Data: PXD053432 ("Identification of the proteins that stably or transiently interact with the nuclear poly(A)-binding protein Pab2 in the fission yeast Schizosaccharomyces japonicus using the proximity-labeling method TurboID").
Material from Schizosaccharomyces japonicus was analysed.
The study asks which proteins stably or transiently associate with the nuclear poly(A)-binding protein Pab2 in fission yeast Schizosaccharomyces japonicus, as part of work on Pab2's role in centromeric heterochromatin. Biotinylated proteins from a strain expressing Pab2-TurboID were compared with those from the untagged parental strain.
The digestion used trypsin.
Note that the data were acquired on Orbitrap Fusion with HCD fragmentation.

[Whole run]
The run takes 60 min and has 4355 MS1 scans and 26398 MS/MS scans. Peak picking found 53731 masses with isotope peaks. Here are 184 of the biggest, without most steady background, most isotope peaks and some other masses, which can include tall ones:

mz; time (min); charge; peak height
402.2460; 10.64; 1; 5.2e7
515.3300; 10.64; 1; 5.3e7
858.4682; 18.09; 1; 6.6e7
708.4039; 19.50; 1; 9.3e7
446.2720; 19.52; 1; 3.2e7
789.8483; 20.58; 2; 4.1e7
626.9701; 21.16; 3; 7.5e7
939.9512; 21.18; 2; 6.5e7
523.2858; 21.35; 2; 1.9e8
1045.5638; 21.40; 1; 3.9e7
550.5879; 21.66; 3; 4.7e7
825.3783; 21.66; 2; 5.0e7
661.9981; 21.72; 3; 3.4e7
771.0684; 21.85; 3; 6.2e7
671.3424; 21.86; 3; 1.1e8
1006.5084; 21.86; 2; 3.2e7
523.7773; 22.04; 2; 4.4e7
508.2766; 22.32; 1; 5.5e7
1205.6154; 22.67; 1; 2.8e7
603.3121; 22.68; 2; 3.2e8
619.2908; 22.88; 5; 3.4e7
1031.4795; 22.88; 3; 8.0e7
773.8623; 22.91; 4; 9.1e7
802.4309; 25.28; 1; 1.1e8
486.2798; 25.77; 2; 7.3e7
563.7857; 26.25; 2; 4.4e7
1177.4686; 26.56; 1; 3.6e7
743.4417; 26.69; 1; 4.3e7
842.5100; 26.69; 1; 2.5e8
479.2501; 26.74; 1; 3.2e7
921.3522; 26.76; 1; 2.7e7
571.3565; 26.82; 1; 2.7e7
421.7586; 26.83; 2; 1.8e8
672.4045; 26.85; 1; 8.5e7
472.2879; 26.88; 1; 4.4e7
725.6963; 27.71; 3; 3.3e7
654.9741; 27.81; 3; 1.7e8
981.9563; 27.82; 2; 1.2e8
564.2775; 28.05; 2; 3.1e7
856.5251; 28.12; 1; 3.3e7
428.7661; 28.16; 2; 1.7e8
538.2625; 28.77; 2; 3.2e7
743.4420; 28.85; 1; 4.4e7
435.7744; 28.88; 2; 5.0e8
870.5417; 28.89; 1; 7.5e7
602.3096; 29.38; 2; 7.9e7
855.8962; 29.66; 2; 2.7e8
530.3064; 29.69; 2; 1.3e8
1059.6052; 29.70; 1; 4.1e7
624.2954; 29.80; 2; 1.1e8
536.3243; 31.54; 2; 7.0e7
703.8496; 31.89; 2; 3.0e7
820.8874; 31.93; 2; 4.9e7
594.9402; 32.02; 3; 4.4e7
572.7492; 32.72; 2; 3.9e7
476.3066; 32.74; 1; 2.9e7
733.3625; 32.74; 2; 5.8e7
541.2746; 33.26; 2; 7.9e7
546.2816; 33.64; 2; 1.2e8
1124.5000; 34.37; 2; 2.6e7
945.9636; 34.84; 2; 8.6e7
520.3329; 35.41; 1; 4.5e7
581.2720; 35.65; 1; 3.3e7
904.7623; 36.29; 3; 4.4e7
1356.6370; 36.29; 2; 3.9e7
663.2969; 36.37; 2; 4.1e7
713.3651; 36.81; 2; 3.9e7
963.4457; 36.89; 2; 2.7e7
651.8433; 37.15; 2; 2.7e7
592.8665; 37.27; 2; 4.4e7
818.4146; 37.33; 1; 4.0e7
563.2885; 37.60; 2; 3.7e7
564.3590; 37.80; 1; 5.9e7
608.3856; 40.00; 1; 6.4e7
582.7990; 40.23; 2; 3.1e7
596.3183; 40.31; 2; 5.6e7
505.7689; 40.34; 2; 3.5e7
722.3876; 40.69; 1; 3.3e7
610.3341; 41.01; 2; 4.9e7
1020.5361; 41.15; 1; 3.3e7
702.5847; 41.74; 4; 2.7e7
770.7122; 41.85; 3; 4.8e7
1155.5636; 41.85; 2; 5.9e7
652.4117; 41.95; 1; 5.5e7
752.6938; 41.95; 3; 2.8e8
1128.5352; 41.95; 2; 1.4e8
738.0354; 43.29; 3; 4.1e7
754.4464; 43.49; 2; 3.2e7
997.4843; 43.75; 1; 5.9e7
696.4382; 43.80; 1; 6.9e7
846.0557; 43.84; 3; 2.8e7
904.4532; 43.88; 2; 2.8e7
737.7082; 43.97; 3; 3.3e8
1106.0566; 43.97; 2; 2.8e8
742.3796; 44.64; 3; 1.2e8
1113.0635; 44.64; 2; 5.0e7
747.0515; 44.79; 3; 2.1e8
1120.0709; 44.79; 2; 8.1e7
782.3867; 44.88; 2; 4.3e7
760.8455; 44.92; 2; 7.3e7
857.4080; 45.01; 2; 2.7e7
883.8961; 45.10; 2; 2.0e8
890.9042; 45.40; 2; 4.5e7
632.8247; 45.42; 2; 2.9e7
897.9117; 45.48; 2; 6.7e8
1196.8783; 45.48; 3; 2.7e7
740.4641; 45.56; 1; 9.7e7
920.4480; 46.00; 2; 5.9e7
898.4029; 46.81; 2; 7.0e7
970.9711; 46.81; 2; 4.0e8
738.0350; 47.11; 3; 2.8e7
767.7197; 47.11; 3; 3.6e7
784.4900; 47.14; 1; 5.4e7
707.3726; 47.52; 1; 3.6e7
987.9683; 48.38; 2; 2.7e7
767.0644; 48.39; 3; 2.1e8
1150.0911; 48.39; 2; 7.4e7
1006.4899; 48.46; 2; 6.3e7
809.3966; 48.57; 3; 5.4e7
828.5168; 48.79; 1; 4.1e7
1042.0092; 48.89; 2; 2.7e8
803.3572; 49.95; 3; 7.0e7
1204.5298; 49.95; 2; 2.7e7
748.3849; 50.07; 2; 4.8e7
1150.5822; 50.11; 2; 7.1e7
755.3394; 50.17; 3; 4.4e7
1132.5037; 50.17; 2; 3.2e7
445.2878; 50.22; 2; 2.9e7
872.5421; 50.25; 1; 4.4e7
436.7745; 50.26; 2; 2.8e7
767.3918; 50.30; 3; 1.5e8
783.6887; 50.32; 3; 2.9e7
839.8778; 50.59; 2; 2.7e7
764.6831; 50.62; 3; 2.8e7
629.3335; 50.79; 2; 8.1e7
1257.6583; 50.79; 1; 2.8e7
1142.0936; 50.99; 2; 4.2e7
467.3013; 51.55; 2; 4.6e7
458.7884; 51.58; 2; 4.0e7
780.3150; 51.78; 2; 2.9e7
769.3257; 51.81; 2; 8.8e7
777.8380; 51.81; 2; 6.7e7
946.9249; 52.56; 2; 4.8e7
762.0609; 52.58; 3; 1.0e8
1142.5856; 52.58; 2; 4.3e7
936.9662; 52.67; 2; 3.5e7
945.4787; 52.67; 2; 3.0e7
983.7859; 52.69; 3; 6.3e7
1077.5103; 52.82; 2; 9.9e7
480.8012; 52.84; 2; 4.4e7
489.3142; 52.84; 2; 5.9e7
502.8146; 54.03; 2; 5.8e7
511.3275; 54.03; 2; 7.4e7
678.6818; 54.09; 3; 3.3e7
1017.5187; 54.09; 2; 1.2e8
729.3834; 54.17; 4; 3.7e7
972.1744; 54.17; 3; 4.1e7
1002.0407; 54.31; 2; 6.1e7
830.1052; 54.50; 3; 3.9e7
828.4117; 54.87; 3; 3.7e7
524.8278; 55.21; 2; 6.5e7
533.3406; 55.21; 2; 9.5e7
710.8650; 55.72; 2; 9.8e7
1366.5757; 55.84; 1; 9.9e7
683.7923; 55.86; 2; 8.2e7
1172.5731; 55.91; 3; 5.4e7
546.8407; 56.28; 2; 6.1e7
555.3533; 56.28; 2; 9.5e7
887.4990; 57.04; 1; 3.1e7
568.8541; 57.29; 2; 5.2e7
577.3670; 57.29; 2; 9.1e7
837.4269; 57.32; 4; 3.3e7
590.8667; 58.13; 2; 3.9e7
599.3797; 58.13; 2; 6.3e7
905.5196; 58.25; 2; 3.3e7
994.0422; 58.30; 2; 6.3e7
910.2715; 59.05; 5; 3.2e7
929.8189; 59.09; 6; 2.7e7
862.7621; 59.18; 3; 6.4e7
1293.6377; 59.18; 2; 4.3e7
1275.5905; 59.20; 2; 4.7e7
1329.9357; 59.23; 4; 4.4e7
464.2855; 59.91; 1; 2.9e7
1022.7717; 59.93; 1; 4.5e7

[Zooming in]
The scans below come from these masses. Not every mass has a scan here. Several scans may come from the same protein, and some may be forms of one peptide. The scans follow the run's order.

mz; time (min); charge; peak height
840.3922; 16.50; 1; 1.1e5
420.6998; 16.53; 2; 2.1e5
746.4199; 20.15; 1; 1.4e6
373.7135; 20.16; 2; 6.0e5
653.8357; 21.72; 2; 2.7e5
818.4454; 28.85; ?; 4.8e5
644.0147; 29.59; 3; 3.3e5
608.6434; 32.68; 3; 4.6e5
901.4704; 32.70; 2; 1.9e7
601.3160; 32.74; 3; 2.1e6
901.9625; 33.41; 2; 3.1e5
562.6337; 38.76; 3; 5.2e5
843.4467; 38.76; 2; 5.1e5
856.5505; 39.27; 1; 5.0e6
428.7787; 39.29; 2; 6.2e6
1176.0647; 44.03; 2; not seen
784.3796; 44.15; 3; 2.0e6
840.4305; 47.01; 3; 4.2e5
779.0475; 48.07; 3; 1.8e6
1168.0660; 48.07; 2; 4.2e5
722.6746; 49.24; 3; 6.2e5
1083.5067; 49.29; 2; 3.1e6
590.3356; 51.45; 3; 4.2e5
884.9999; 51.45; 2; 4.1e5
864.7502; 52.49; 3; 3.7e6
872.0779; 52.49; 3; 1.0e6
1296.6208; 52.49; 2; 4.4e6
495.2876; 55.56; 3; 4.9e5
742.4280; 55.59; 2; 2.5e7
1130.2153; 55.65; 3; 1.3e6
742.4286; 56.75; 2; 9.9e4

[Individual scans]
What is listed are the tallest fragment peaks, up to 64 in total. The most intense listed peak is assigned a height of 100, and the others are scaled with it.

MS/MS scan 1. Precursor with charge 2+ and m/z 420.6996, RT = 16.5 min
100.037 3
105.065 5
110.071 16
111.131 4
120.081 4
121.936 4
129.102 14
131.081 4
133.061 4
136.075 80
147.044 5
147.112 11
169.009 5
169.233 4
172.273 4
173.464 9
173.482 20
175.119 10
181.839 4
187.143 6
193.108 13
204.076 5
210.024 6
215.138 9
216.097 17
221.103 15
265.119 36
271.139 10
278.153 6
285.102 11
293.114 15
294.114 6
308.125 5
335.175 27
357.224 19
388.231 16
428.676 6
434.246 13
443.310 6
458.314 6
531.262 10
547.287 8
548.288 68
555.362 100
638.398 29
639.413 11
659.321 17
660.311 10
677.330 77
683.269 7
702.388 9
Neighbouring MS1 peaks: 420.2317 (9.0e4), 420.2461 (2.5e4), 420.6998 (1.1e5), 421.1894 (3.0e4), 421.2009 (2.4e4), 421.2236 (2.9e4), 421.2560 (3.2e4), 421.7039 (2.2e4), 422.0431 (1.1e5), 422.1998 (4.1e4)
Peak assignments:
y1: 147.112
y2: 278.153
y3: 335.175
y4: 434.246
y5: 548.288
y6: 677.330
b2: 293.114
y1-18: 129.102
y5-17: 531.262
y6-18: 659.321
y6-17: 660.311
a2: 265.119
internal NVG: 271.139
Imm-Y: 136.075
Peptide: YENVGMK
Confidence: 99%
Protein: Pyruvate decarboxylase (SJAG_04842, B6K7W8)

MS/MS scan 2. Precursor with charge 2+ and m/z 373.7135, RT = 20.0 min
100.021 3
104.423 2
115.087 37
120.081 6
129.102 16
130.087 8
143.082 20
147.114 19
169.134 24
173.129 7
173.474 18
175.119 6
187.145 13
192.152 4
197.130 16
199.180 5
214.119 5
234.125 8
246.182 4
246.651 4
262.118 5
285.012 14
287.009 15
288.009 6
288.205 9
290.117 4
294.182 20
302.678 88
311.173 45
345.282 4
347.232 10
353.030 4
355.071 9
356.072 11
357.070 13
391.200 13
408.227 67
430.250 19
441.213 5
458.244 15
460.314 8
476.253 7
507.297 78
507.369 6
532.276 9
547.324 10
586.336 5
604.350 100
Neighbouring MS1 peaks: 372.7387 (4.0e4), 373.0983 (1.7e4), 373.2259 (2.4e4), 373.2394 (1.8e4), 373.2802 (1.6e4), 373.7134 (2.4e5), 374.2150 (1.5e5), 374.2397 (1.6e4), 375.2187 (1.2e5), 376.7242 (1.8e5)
Peak assignments:
y1: 147.114
y2: 294.182
y3: 408.227
y4: 507.297
y5: 604.350
y5(2+): 302.678
b2: 143.082
y1-18: 129.102
y1-17: 130.087
y3-17: 391.200
a2: 115.087
internal PV-28: 169.134
internal PV: 197.130
internal VN: 214.119
internal NF-28: 234.125
internal NF: 262.118
internal PVN: 311.173
internal PVNF: 458.244
Imm-F: 120.081
Peptide: AAPVNFK
Confidence: 99%
Protein: Pyruvate decarboxylase (SJAG_04842, B6K7W8)

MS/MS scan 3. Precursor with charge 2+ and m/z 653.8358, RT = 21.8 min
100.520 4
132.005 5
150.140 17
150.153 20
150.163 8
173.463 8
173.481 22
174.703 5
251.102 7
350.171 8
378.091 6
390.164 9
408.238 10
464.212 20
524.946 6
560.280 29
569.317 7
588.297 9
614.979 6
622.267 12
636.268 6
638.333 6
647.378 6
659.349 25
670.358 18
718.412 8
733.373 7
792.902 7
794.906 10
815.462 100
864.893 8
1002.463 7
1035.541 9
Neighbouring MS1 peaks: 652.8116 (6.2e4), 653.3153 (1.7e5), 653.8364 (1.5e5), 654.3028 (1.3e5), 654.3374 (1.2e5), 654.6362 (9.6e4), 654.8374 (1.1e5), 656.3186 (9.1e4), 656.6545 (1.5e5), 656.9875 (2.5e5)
Peak assignments:
y6: 647.378
y7: 718.412
y8: 815.462
y8(2+): 408.238
y10: 1035.541
Peptide: AAEGYPAGTITQK
Confidence: 90%
Protein: Pyruvate decarboxylase (SJAG_04842, B6K7W8)

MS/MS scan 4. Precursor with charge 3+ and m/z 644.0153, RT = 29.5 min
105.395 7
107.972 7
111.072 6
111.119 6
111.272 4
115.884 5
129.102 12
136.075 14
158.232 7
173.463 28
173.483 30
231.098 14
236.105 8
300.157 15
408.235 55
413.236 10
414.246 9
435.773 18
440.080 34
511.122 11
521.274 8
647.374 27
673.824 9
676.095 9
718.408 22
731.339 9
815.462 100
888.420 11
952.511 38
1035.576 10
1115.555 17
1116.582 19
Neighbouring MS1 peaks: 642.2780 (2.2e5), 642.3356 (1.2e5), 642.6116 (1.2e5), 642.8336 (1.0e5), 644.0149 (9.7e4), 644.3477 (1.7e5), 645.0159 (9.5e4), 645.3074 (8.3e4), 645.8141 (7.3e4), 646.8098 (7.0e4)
Against scan 3, this peptide measures about 623.37 Da heavier. Shared peaks include scan 3's y6, y7, y8 and y8(2+).
Peak assignments:
y6: 647.374
y7: 718.408
y8: 815.462
y8(2+): 408.235
b10: 952.511
y1-18: 129.102
internal TPT: 300.157
Imm-Y: 136.075
Peptide: KVPTPTAAEGYPAGTITQK
Confidence: 60%
Protein: Pyruvate decarboxylase (SJAG_04842, B6K7W8), if the peptide is right

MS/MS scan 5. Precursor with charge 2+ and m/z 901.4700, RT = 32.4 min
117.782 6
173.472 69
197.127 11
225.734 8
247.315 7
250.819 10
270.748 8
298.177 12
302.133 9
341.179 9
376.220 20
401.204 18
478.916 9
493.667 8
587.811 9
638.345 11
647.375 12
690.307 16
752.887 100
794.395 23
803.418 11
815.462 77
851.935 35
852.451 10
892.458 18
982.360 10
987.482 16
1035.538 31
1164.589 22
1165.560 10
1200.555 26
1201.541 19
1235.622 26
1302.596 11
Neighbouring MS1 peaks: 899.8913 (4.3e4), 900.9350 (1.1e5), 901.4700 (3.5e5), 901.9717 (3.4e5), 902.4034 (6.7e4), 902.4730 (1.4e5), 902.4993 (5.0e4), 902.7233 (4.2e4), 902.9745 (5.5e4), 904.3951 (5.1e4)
Against scan 3, this peptide measures about 495.27 Da heavier. Shared peaks include that scan's y6, y8 and y10.
Peak assignments:
y3: 376.220
y6: 647.375
y8: 815.462
y10: 1035.538
y11: 1164.589
y12: 1235.622
y15(2+): 752.887
y16(2+): 803.418
y17(2+): 851.935
b2: 197.127
b3: 298.177
b7: 638.345
b10: 987.482
y16-18(2+): 794.395
prec-18(2+): 892.458
internal PTAA: 341.179
Peptide: VPTPTAAEGYPAGTITQK
Confidence: 99%
Protein: Pyruvate decarboxylase (SJAG_04842, B6K7W8)

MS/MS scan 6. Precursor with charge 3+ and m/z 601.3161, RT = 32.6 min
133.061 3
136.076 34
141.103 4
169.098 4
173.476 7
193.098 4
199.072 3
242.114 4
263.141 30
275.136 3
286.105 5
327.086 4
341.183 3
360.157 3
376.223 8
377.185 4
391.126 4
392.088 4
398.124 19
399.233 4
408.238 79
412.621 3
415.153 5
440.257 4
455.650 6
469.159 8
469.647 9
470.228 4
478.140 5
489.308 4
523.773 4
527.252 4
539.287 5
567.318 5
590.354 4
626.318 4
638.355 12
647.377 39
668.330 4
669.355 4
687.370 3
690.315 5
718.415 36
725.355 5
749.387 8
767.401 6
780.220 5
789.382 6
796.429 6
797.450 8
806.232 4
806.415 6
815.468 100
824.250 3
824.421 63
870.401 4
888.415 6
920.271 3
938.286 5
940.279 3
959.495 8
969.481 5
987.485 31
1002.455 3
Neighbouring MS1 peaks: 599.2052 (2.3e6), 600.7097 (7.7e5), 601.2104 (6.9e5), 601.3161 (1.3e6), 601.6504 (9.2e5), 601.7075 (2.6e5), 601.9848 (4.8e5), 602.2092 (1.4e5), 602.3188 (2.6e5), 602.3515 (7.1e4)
The same neutral mass as scan 5, in a different charge state and at about the same time. Shared peaks include that scan's b7, b10, y3, y6 and y8.
Peak assignments:
y3: 376.223
y4: 489.308
y5: 590.354
y6: 647.377
y7: 718.415
y8: 815.468
y8(2+): 408.238
b6: 567.318
b7: 638.355
b8: 767.401
b9: 824.421
b10: 987.485
y8-18: 797.450
y8-18(2+): 399.233
b8-18: 749.387
b9-18: 806.415
b10-18: 969.481
a9: 796.429
a10: 959.495
internal PA-28: 141.103
internal PA: 169.098
internal PTAA: 341.183
internal PAGTI: 440.257
internal PTAAE: 470.228
internal PTAAEG: 527.252
internal PTPTAA: 539.287
Imm-Y: 136.076
Peptide: VPTPTAAEGYPAGTITQK
Confidence: 99%
Protein: Pyruvate decarboxylase (SJAG_04842, B6K7W8)

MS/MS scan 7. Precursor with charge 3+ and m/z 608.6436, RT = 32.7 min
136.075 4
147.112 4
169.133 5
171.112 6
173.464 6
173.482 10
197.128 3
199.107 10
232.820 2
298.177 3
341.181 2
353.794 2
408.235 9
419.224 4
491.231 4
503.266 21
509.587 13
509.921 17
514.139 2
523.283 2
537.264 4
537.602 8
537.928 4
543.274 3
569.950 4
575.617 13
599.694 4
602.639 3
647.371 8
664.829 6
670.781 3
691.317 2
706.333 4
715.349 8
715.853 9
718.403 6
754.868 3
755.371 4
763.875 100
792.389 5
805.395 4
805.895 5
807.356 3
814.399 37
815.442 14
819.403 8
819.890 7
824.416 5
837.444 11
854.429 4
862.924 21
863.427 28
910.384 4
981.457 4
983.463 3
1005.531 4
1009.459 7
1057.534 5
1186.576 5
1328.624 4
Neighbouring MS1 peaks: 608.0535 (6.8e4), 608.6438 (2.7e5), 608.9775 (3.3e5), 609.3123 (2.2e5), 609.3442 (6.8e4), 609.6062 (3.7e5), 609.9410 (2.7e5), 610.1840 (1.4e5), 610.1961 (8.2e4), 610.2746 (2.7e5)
Peak assignments: no ion series assigned
Peptide: none found

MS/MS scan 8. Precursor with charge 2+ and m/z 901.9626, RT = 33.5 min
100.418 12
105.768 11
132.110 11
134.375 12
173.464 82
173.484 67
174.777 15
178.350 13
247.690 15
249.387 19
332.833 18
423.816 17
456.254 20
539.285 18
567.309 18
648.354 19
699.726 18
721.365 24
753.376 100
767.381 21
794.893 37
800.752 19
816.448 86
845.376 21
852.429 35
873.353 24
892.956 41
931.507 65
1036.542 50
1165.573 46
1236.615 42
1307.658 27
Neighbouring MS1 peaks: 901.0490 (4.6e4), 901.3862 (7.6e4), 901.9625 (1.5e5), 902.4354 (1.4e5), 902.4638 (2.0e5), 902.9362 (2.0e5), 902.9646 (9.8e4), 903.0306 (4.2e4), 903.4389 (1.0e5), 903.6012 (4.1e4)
Compared with scan 6, this peptide measures about 0.98 Da heavier. The peaks in common include scan 6's b6. Shifted by that mass: scan 6's y6 to 648.354, y8 to 816.448.
Peak assignments:
y6: 648.354
y8: 816.448
y10: 1036.542
y11: 1165.573
y12: 1236.615
y13: 1307.658
y15(2+): 753.376
y17(2+): 852.429
b6: 567.309
b8: 767.381
y16-18(2+): 794.893
prec-18(2+): 892.956
internal PTPTAA: 539.285
Peptide: VPTPTAAEGYPAGTITQ(deam)K
Confidence: 85%
Protein: Pyruvate decarboxylase (SJAG_04842, B6K7W8)

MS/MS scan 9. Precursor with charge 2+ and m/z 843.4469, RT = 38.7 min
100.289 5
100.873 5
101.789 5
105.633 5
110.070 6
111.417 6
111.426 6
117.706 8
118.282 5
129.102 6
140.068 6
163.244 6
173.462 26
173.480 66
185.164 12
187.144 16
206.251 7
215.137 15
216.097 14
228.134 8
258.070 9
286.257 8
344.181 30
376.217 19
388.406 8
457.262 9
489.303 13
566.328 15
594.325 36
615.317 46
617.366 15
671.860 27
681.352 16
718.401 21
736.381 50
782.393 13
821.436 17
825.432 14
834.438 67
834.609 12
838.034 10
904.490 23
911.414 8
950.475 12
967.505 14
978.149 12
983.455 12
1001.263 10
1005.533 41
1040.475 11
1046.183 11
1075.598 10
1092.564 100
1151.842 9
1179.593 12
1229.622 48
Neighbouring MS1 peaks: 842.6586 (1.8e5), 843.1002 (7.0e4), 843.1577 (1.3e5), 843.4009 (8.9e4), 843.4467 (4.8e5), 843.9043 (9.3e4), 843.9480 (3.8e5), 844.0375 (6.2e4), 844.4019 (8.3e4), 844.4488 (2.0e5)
Peak assignments:
y4: 376.217
y5: 489.303
y6: 617.366
y7: 718.401
y8: 904.490
y9: 1005.533
y10: 1092.564
y11: 1229.622
y11(2+): 615.317
y12(2+): 671.860
y13(2+): 736.381
b2: 215.137
b3: 344.181
b4: 457.262
b5: 594.325
b6: 681.352
b7: 782.393
y1-18: 129.102
b8-18: 950.475
b10-18: 1179.593
a2: 187.144
a5: 566.328
prec-18(2+): 834.438
Imm-H: 110.070
Peptide: TIELHSTWTQIGTAK
Confidence: 99%
Protein: Pyruvate decarboxylase (SJAG_04842, B6K7W8)

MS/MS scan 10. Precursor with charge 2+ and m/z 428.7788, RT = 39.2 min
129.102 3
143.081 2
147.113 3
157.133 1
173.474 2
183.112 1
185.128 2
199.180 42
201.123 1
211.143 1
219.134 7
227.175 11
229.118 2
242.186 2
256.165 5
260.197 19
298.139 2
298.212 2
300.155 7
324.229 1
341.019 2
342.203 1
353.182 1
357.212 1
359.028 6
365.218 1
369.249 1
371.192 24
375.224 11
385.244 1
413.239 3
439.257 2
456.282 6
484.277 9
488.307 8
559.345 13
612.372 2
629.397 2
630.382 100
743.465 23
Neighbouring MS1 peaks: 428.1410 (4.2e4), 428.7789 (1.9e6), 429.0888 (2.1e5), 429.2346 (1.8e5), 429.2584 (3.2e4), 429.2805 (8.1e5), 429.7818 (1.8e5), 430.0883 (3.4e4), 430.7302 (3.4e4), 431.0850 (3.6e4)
Peak assignments:
y1: 147.113
y2: 260.197
y3: 375.224
y4: 488.307
y5: 559.345
y6: 630.382
y7: 743.465
b2: 227.175
b3: 298.212
b4: 369.249
y1-18: 129.102
y2-18: 242.186
y3-18: 357.212
y6-18: 612.372
a2: 199.180
internal AA: 143.081
internal IA-28: 157.133
internal IA: 185.128
internal LD-28: 201.123
internal LD: 229.118
internal IAA: 256.165
internal ALD: 300.155
internal LDL: 342.203
internal AALD: 371.192
internal ALDL: 413.239
Peptide: IIAALDLK
Confidence: 99%
Protein: Pyruvate decarboxylase (SJAG_04842, B6K7W8)

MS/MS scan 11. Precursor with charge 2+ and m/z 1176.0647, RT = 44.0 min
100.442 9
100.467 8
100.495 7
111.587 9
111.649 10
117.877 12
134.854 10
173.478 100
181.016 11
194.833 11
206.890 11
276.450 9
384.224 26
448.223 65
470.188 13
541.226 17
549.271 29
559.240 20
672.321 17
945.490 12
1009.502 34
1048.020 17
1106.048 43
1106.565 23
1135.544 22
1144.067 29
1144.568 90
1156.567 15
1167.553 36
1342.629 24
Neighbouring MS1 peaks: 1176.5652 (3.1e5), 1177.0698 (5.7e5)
Peak assignments:
y4: 448.223
y5: 549.271
y9: 1009.502
y10: 1156.567
b5: 559.240
b6: 672.321
b12: 1342.629
y4-64: 384.224
b4-18: 470.188
b5-18: 541.226
prec-64(2+): 1144.067
prec-17(2+): 1167.553
Peptide: EETQALVDATHFPTYVTPM(ox)GK
Confidence: 90%
Protein: Pyruvate decarboxylase (SJAG_04842, B6K7W8)

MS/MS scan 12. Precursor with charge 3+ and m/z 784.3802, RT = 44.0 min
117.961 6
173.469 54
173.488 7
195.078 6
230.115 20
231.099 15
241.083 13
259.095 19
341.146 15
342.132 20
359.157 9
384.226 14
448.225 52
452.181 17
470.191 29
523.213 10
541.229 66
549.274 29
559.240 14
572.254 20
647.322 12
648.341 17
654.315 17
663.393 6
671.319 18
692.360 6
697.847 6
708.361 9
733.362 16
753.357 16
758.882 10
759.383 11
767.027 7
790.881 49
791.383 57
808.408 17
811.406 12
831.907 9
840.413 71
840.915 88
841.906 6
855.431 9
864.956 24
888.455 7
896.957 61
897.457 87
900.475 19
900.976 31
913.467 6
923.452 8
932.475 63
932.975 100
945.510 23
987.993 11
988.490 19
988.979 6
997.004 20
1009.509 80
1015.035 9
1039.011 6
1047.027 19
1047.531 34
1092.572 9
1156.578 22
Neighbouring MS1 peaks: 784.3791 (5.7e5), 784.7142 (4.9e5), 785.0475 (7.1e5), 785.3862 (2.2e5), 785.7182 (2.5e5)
Same neutral mass as scan 11, in a different charge state and at about the same time. Shared peaks include scan 11's b5, y4, y5, y9 and y10.
Peak assignments:
y4: 448.225
y5: 549.274
y6: 648.341
y7: 811.406
y9: 1009.509
y10: 1156.578
y11(2+): 647.322
y12(2+): 697.847
y13(2+): 733.362
y14(2+): 790.881
y15(2+): 840.413
y16(2+): 896.957
y17(2+): 932.475
y19(2+): 1047.027
b2: 259.095
b5: 559.240
y4-64: 384.226
y9-64: 945.510
y10-64: 1092.572
y14-64(2+): 758.882
y15-17(2+): 831.907
y16-64(2+): 864.956
y17-64(2+): 900.475
y18-17(2+): 987.993
y19-64(2+): 1015.035
b2-18: 241.083
b3-18: 342.132
b4-18: 470.191
b5-18: 541.229
b6-18: 654.315
a2: 231.099
internal TQ: 230.115
internal ETQ-18: 341.146
internal ETQ: 359.157
y14-64(2+) isotope: 759.383
y14(2+) isotope: 791.383
y15(2+) isotope: 840.915
y16(2+) isotope: 897.457
y17-64(2+) isotope: 900.976
y17(2+) isotope: 932.975
y18-17(2+) isotope: 988.490
y19(2+) isotope: 1047.531
Peptide: EETQALVDATHFPTYVTPM(ox)GK
Confidence: 99%
Protein: Pyruvate decarboxylase (SJAG_04842, B6K7W8)

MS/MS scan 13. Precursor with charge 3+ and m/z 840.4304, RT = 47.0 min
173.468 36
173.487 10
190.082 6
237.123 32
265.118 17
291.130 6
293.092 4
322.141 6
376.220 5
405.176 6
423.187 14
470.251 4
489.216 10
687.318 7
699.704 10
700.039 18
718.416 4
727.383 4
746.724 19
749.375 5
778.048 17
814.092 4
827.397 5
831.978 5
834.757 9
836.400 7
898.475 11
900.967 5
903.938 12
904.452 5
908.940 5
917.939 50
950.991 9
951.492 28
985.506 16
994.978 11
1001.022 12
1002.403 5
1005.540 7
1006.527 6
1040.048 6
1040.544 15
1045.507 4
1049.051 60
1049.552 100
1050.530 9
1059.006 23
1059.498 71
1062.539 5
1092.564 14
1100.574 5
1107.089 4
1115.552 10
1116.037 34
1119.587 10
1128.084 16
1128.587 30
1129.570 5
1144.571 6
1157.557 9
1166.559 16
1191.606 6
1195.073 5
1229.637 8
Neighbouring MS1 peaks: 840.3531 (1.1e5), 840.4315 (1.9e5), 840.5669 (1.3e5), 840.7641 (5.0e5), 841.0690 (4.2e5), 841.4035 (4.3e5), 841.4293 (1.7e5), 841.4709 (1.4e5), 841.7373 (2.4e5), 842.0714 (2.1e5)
Relative to scan 9, this peptide measures about 833.39 Da heavier. Recurring here: scan 9's y4, y7, y9, y10 and y11.
Peak assignments:
y4: 376.220
y7: 718.416
y9: 1005.540
y10: 1092.564
y11: 1229.637
y17(2+): 950.991
y19(2+): 1049.051
y21(2+): 1128.084
b2: 265.118
b3: 322.141
b4: 423.187
y13-18(2+): 727.383
y19-18(2+): 1040.048
y19-17(2+): 1040.544
y21-17(2+): 1119.587
b4-18: 405.176
b14-17(2+): 749.375
a2: 237.123
prec-17(3+): 834.757
y19(2+) isotope: 1049.552
y21(2+) isotope: 1128.587
Peptide: TYGTPVTNTIELHSTWTQIGTAK
Confidence: 90%
Protein: Pyruvate decarboxylase (SJAG_04842, B6K7W8)

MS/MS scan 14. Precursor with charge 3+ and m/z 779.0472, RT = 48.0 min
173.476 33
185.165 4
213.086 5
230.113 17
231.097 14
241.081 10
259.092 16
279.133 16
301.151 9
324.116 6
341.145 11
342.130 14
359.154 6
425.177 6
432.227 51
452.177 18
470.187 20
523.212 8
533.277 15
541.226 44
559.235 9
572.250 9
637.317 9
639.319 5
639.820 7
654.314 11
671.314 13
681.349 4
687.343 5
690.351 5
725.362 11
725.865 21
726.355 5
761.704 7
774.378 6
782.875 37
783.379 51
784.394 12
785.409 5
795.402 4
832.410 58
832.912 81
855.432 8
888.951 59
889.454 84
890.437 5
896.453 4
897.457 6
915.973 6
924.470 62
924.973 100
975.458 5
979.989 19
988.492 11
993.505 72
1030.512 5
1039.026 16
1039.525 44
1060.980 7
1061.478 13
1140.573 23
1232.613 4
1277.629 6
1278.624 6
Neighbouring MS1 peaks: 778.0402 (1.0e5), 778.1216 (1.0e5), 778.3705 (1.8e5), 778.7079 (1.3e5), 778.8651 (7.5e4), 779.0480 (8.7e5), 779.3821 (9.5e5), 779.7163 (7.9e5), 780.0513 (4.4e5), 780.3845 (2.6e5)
Relative to scan 11, the neutral mass is about 16.00 Da lighter. Shared peaks include that scan's b5. Moved by the same mass: scan 11's y4 to 432.227, y5 to 533.277, y9 to 993.505, y10 to 1140.573.
Peak assignments:
y4: 432.227
y5: 533.277
y7: 795.402
y8: 896.453
y9: 993.505
y10: 1140.573
y11: 1277.629
y11(2+): 639.319
y13(2+): 725.362
y14(2+): 782.875
y15(2+): 832.410
y16(2+): 888.951
y17(2+): 924.470
y18(2+): 988.492
y19(2+): 1039.026
b2: 259.092
b5: 559.235
y18-17(2+): 979.989
y19-17(2+): 1030.512
b2-18: 241.081
b3-18: 342.130
b4-18: 470.187
b5-18: 541.226
b6-18: 654.314
a2: 231.097
internal TQ: 230.113
internal TQA: 301.151
internal ETQ-18: 341.145
internal ETQ: 359.154
internal DATH: 425.177
y11(2+) isotope: 639.820
y14(2+) isotope: 783.379
y15(2+) isotope: 832.912
y16(2+) isotope: 889.454
y17(2+) isotope: 924.973
y11 isotope: 1278.624
Peptide: EETQALVDATHFPTYVTPMGK
Confidence: 99%
Protein: Pyruvate decarboxylase (SJAG_04842, B6K7W8)

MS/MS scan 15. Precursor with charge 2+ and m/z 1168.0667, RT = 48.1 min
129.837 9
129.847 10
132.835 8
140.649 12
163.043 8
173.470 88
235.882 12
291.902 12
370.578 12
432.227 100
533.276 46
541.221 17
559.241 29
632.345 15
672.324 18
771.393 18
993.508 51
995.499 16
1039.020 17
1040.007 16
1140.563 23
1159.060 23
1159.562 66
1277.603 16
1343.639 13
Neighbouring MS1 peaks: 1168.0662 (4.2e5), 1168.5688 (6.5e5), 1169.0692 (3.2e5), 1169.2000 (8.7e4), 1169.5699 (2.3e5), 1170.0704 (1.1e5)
The same neutral mass as scan 14, in a different charge state and at about the same time. Recurring here: that scan's b5, y4, y5, y9, y10 and y19(2+).
Peak assignments:
y4: 432.227
y5: 533.276
y6: 632.345
y9: 993.508
y10: 1140.563
y19(2+): 1039.020
b5: 559.241
b6: 672.324
b7: 771.393
b5-18: 541.221
prec-18(2+): 1159.060
prec-17(2+): 1159.562
Peptide: EETQALVDATHFPTYVTPMGK
Confidence: 90%
Protein: Pyruvate decarboxylase (SJAG_04842, B6K7W8)

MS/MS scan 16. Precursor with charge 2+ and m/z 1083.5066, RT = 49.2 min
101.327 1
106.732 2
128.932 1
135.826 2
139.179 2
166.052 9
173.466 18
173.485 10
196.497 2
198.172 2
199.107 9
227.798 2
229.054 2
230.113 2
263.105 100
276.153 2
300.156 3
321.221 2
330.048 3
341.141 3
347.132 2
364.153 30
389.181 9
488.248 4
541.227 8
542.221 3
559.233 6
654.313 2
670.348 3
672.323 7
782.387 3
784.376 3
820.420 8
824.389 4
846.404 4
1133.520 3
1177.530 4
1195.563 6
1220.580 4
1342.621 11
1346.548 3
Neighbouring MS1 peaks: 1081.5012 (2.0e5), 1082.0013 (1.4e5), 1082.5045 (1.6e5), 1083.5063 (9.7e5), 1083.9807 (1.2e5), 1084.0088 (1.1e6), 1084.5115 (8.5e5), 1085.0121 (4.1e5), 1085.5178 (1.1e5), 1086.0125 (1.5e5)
Relative to scan 11, this peptide measures about 185.12 Da lighter. The peaks in common include scan 11's b5, b6 and b12. Moved by the same mass: scan 11's y4 to 263.105 (y2 here), y5 to 364.153 (y3 here), y9 to 824.389 (y7 here).
Peak assignments:
y1: 166.052
y2: 263.105
y3: 364.153
y7: 824.389
b5: 559.233
b6: 672.323
b11: 1195.563
b12: 1342.621
y2-64: 199.107
y3-64: 300.156
b5-18: 541.227
b6-18: 654.313
b11-18: 1177.530
internal TQ: 230.113
Peptide: EETQALVDATHFPTYVTPM(ox)
Confidence: 90%
Protein: Pyruvate decarboxylase (SJAG_04842, B6K7W8)

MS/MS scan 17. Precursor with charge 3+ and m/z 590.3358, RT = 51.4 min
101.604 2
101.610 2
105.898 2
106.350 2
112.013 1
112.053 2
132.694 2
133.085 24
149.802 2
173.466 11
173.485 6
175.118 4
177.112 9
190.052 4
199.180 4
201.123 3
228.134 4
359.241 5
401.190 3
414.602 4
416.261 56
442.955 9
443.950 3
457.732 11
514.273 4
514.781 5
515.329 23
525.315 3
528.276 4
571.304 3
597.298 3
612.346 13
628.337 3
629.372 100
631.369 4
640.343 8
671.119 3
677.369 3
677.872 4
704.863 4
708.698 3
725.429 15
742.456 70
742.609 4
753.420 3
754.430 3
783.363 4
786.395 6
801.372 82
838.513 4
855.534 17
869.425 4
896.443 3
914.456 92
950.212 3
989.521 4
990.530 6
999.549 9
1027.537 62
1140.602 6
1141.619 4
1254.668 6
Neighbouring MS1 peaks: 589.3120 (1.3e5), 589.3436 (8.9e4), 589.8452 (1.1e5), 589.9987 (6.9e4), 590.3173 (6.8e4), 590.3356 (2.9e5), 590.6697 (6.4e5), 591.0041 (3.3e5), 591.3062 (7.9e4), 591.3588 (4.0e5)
Peak assignments:
y1: 175.118
y3: 359.241
y4: 416.261
y5: 515.329
y6: 629.372
y7: 742.456
y8: 855.534
b4: 528.276
b7: 801.372
b7(2+): 401.190
b8: 914.456
b8(2+): 457.732
b9: 1027.537
b9(2+): 514.273
b11: 1254.668
b12(2+): 677.369
y6-17: 612.346
y7-17: 725.429
y8-17: 838.513
b5-18: 597.298
b7-18: 783.363
b8-18: 896.443
a9: 999.549
internal LN: 228.134
b12(2+) isotope: 677.872
Peptide: ERLESADLLLNVGALR
Confidence: 99%
Protein: Pyruvate decarboxylase (SJAG_04842, B6K7W8)

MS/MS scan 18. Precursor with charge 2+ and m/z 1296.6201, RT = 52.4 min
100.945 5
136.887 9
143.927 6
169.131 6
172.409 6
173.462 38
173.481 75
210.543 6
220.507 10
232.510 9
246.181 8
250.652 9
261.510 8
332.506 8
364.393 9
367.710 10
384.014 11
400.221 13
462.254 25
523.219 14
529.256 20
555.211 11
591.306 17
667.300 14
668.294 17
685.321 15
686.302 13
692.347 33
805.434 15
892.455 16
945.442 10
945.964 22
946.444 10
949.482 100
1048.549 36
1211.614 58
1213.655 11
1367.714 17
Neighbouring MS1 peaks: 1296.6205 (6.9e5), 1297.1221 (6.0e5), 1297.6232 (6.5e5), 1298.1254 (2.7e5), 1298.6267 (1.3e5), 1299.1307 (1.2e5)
Peak assignments:
y2: 246.181
y4: 462.254
y5: 591.306
y6: 692.347
y7: 805.434
y8: 892.455
y9: 949.482
y10: 1048.549
y11: 1211.614
y13: 1367.714
b4: 400.221
b5: 529.256
b7-18: 685.321
b7-17: 686.302
b9-18: 945.442
internal PYFD: 523.219
b9-18 isotope: 946.444
Peptide: TAINESSPYFDGVYVGSLTETDVK
Confidence: 99%
Protein: Pyruvate decarboxylase (SJAG_04842, B6K7W8)

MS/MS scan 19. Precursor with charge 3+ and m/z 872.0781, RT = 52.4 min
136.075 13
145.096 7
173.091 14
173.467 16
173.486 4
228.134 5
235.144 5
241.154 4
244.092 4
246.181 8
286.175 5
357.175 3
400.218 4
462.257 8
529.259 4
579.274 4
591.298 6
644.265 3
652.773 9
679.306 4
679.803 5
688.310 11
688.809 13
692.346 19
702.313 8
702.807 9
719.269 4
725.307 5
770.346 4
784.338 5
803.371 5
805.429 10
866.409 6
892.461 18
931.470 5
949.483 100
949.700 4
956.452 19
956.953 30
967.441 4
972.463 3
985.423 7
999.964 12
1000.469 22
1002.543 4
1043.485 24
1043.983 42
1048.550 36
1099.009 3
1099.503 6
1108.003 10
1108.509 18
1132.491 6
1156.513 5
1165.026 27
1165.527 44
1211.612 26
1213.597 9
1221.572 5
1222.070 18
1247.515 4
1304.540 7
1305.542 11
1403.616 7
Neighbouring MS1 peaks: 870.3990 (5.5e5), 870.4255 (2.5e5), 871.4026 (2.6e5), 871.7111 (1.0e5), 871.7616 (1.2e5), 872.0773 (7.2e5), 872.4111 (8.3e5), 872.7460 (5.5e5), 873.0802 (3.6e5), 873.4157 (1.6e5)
Peak assignments: no ion series assigned
Peptide: unidentified

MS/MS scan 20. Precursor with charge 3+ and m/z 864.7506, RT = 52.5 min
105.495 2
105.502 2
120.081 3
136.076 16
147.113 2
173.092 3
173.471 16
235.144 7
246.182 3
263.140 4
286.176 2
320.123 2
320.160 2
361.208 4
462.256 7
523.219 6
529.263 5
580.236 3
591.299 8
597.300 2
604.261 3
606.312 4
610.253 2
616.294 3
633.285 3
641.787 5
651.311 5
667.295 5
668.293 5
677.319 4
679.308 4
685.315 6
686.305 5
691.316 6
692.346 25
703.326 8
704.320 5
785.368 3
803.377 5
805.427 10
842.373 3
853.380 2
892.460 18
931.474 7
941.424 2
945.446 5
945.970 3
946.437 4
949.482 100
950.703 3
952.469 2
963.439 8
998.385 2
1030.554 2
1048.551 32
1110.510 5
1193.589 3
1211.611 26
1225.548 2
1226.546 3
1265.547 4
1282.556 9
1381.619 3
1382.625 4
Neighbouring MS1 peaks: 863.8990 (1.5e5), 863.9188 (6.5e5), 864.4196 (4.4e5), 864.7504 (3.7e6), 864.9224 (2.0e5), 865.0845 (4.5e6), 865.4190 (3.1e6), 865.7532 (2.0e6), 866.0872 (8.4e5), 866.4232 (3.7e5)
Same neutral mass as scan 18, at another charge and at about the same time. Shared peaks include that scan's y4, y5, y6, y7, y8, y9, y10 and y11.
Peak assignments:
y1: 147.113
y2: 246.182
y3: 361.208
y4: 462.256
y5: 591.299
y6: 692.346
y7: 805.427
y8: 892.460
y9: 949.482
y10: 1048.551
y11: 1211.611
y11(2+): 606.312
b2: 173.092
b3: 286.176
b5: 529.263
b6: 616.294
b7: 703.326
b9: 963.439
b10: 1110.510
b11: 1225.548
b12: 1282.556
b13: 1381.619
y9-18: 931.474
y11-18(2+): 597.300
b7-18: 685.315
b7-17: 686.305
internal VY-28: 235.144
internal VY: 263.140
internal FDG: 320.123
internal GVY: 320.160
internal PYFD: 523.219
internal PYFDG: 580.236
internal PYFDGV: 679.308
Imm-F: 120.081
Imm-Y: 136.076
b11 isotope: 1226.546
b13 isotope: 1382.625
Peptide: TAINESSPYFDGVYVGSLTETDVK
Confidence: 99%
Protein: Pyruvate decarboxylase (SJAG_04842, B6K7W8)

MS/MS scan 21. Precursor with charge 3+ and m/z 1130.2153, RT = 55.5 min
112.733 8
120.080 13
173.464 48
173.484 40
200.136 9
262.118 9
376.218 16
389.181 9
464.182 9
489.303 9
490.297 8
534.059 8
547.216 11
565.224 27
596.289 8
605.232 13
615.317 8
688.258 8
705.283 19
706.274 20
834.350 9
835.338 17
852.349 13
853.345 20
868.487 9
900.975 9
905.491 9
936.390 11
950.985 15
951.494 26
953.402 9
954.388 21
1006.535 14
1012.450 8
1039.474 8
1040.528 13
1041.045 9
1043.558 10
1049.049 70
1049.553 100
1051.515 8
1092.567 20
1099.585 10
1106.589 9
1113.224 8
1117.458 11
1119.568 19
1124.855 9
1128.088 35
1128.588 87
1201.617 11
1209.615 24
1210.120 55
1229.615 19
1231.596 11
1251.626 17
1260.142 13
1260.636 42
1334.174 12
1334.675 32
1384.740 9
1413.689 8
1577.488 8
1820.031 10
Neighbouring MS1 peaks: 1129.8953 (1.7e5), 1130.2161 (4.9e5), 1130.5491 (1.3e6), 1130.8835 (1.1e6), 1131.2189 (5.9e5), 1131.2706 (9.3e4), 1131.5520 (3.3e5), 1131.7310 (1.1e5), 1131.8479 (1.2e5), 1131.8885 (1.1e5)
Compared with scan 13, this peptide measures about 869.35 Da heavier. Shared peaks include scan 13's y4, y10, y11, y17(2+), y19(2+) and y21(2+).
Peak assignments:
y4: 376.218
y5: 489.303
y10: 1092.567
y11: 1229.615
y11(2+): 615.317
y17(2+): 950.985
y19(2+): 1049.049
y20(2+): 1099.585
y21(2+): 1128.088
y22(2+): 1209.615
y23(2+): 1260.142
b4: 464.182
b5: 565.224
y19-17(2+): 1040.528
y21-17(2+): 1119.568
y23-17(2+): 1251.626
b5-18: 547.216
b7-18: 705.283
b7-17: 706.274
b8-18: 852.349
b8-17: 853.345
b9-18: 953.402
b9-17: 954.388
b10-17: 1117.458
internal TWT: 389.181
Imm-F: 120.080
y17(2+) isotope: 951.494
y19(2+) isotope: 1049.553
y21(2+) isotope: 1128.588
y22(2+) isotope: 1210.120
Peptide: SDFNTGTFTYGTPVTNTIELHSTWTQIGTAK
Confidence: 90%
Protein: Pyruvate decarboxylase (SJAG_04842, B6K7W8)

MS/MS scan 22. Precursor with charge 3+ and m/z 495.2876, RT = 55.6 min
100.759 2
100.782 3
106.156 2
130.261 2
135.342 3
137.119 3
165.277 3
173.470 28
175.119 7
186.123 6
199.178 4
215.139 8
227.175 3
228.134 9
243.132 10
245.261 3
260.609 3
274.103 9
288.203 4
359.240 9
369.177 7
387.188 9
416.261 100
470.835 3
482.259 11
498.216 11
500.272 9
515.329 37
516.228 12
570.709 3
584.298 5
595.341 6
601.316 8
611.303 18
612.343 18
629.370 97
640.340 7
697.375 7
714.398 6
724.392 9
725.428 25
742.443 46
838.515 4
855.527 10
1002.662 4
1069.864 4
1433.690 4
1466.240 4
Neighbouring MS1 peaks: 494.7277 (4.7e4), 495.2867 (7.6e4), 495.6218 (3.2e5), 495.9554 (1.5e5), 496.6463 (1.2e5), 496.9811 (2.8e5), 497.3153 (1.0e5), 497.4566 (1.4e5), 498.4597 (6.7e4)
Compared with scan 17, this peptide measures about 285.14 Da lighter. Shared peaks include that scan's y1, y3, y4, y5 and y6. Shifted by that mass: scan 17's b4 to 243.132 (b2 here), b7 to 516.228 (b5 here).
Peak assignments:
y1: 175.119
y2: 288.203
y3: 359.240
y4: 416.261
y5: 515.329
y6: 629.370
b2: 243.132
b5: 516.228
y6-17: 612.343
y7-17: 725.428
y8-17: 838.515
b5-18: 498.216
b6-18: 611.303
b7-18: 724.392
a2: 215.139
internal LL-28: 199.178
internal LL: 227.175
internal LN: 228.134
internal SAD: 274.103
internal SADL: 387.188
Peptide: LESADLLLNVGALR
Confidence: 99%
Protein: Pyruvate decarboxylase (SJAG_04842, B6K7W8)

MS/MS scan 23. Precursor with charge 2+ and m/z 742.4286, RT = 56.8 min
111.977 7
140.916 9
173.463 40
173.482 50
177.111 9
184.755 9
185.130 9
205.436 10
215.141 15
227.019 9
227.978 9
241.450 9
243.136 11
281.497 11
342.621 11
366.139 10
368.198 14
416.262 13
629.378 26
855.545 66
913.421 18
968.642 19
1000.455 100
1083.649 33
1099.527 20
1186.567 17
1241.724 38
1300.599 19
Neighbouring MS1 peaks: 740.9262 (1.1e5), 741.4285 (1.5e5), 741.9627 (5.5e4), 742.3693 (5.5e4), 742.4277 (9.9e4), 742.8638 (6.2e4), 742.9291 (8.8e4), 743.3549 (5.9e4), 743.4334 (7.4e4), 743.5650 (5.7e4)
The same neutral mass as scan 22, in a different charge state. The peaks in common include scan 22's b2, y4 and y6.
Peak assignments:
y4: 416.262
y6: 629.378
y8: 855.545
y9: 968.642
y10: 1083.649
y12: 1241.724
b2: 243.136
a2: 215.141
Peptide: LESADLLLNVGALR
Confidence: 90%
Protein: Pyruvate decarboxylase (SJAG_04842, B6K7W8)
Further peaks fit a co-eluting peptide: AINSVSFWEEFR, charge 2, m/z 742.86; its peaks: b2 185.130, y6 913.421, y7 1000.455, y8 1099.527, y10 1300.599

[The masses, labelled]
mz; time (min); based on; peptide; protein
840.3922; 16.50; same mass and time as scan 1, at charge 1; YENVGMK; Pyruvate decarboxylase (B6K7W8)
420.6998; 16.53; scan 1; YENVGMK; Pyruvate decarboxylase (B6K7W8)
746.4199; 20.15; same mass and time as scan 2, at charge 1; AAPVNFK; Pyruvate decarboxylase (B6K7W8)
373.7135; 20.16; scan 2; AAPVNFK; Pyruvate decarboxylase (B6K7W8)
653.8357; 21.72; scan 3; AAEGYPAGTITQK; Pyruvate decarboxylase (B6K7W8)
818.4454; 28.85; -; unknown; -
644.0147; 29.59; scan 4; KVPTPTAAEGYPAGTITQK (uncertain); Pyruvate decarboxylase (B6K7W8), if the peptide is right
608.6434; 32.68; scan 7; unknown; -
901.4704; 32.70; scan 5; VPTPTAAEGYPAGTITQK; Pyruvate decarboxylase (B6K7W8)
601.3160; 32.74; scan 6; VPTPTAAEGYPAGTITQK; Pyruvate decarboxylase (B6K7W8)
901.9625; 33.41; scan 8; VPTPTAAEGYPAGTITQ(deam)K; Pyruvate decarboxylase (B6K7W8)
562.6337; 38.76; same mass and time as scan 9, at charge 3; TIELHSTWTQIGTAK; Pyruvate decarboxylase (B6K7W8)
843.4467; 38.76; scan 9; TIELHSTWTQIGTAK; Pyruvate decarboxylase (B6K7W8)
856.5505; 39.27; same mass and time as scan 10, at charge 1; IIAALDLK; Pyruvate decarboxylase (B6K7W8)
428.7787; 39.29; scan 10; IIAALDLK; Pyruvate decarboxylase (B6K7W8)
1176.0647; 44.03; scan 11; EETQALVDATHFPTYVTPM(ox)GK; Pyruvate decarboxylase (B6K7W8)
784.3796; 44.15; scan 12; EETQALVDATHFPTYVTPM(ox)GK; Pyruvate decarboxylase (B6K7W8)
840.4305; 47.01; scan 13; TYGTPVTNTIELHSTWTQIGTAK; Pyruvate decarboxylase (B6K7W8)
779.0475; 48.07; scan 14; EETQALVDATHFPTYVTPMGK; Pyruvate decarboxylase (B6K7W8)
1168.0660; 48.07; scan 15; EETQALVDATHFPTYVTPMGK; Pyruvate decarboxylase (B6K7W8)
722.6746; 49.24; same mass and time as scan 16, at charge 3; EETQALVDATHFPTYVTPM(ox); Pyruvate decarboxylase (B6K7W8)
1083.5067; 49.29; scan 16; EETQALVDATHFPTYVTPM(ox); Pyruvate decarboxylase (B6K7W8)
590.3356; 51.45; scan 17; ERLESADLLLNVGALR; Pyruvate decarboxylase (B6K7W8)
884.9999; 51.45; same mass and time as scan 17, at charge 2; ERLESADLLLNVGALR; Pyruvate decarboxylase (B6K7W8)
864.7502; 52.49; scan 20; TAINESSPYFDGVYVGSLTETDVK; Pyruvate decarboxylase (B6K7W8)
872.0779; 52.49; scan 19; unknown; -
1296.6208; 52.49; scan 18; TAINESSPYFDGVYVGSLTETDVK; Pyruvate decarboxylase (B6K7W8)
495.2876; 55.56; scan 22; LESADLLLNVGALR; Pyruvate decarboxylase (B6K7W8)
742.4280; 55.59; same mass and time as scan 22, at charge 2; LESADLLLNVGALR; Pyruvate decarboxylase (B6K7W8)
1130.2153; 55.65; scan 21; SDFNTGTFTYGTPVTNTIELHSTWTQIGTAK; Pyruvate decarboxylase (B6K7W8)
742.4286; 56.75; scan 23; LESADLLLNVGALR; Pyruvate decarboxylase (B6K7W8)

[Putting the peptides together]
- Scans 1, 2, 3, 5, 6, 8, 9, 10, 11, 12, 13, 14, 15, 16, 17, 18, 20, 21, 22 and 23: 13 peptides of Pyruvate decarboxylase (SJAG_04842, B6K7W8). These scans cover residues 233-331, 337-344 and 350-374 of its 571 residues. Scan 4 may belong here too.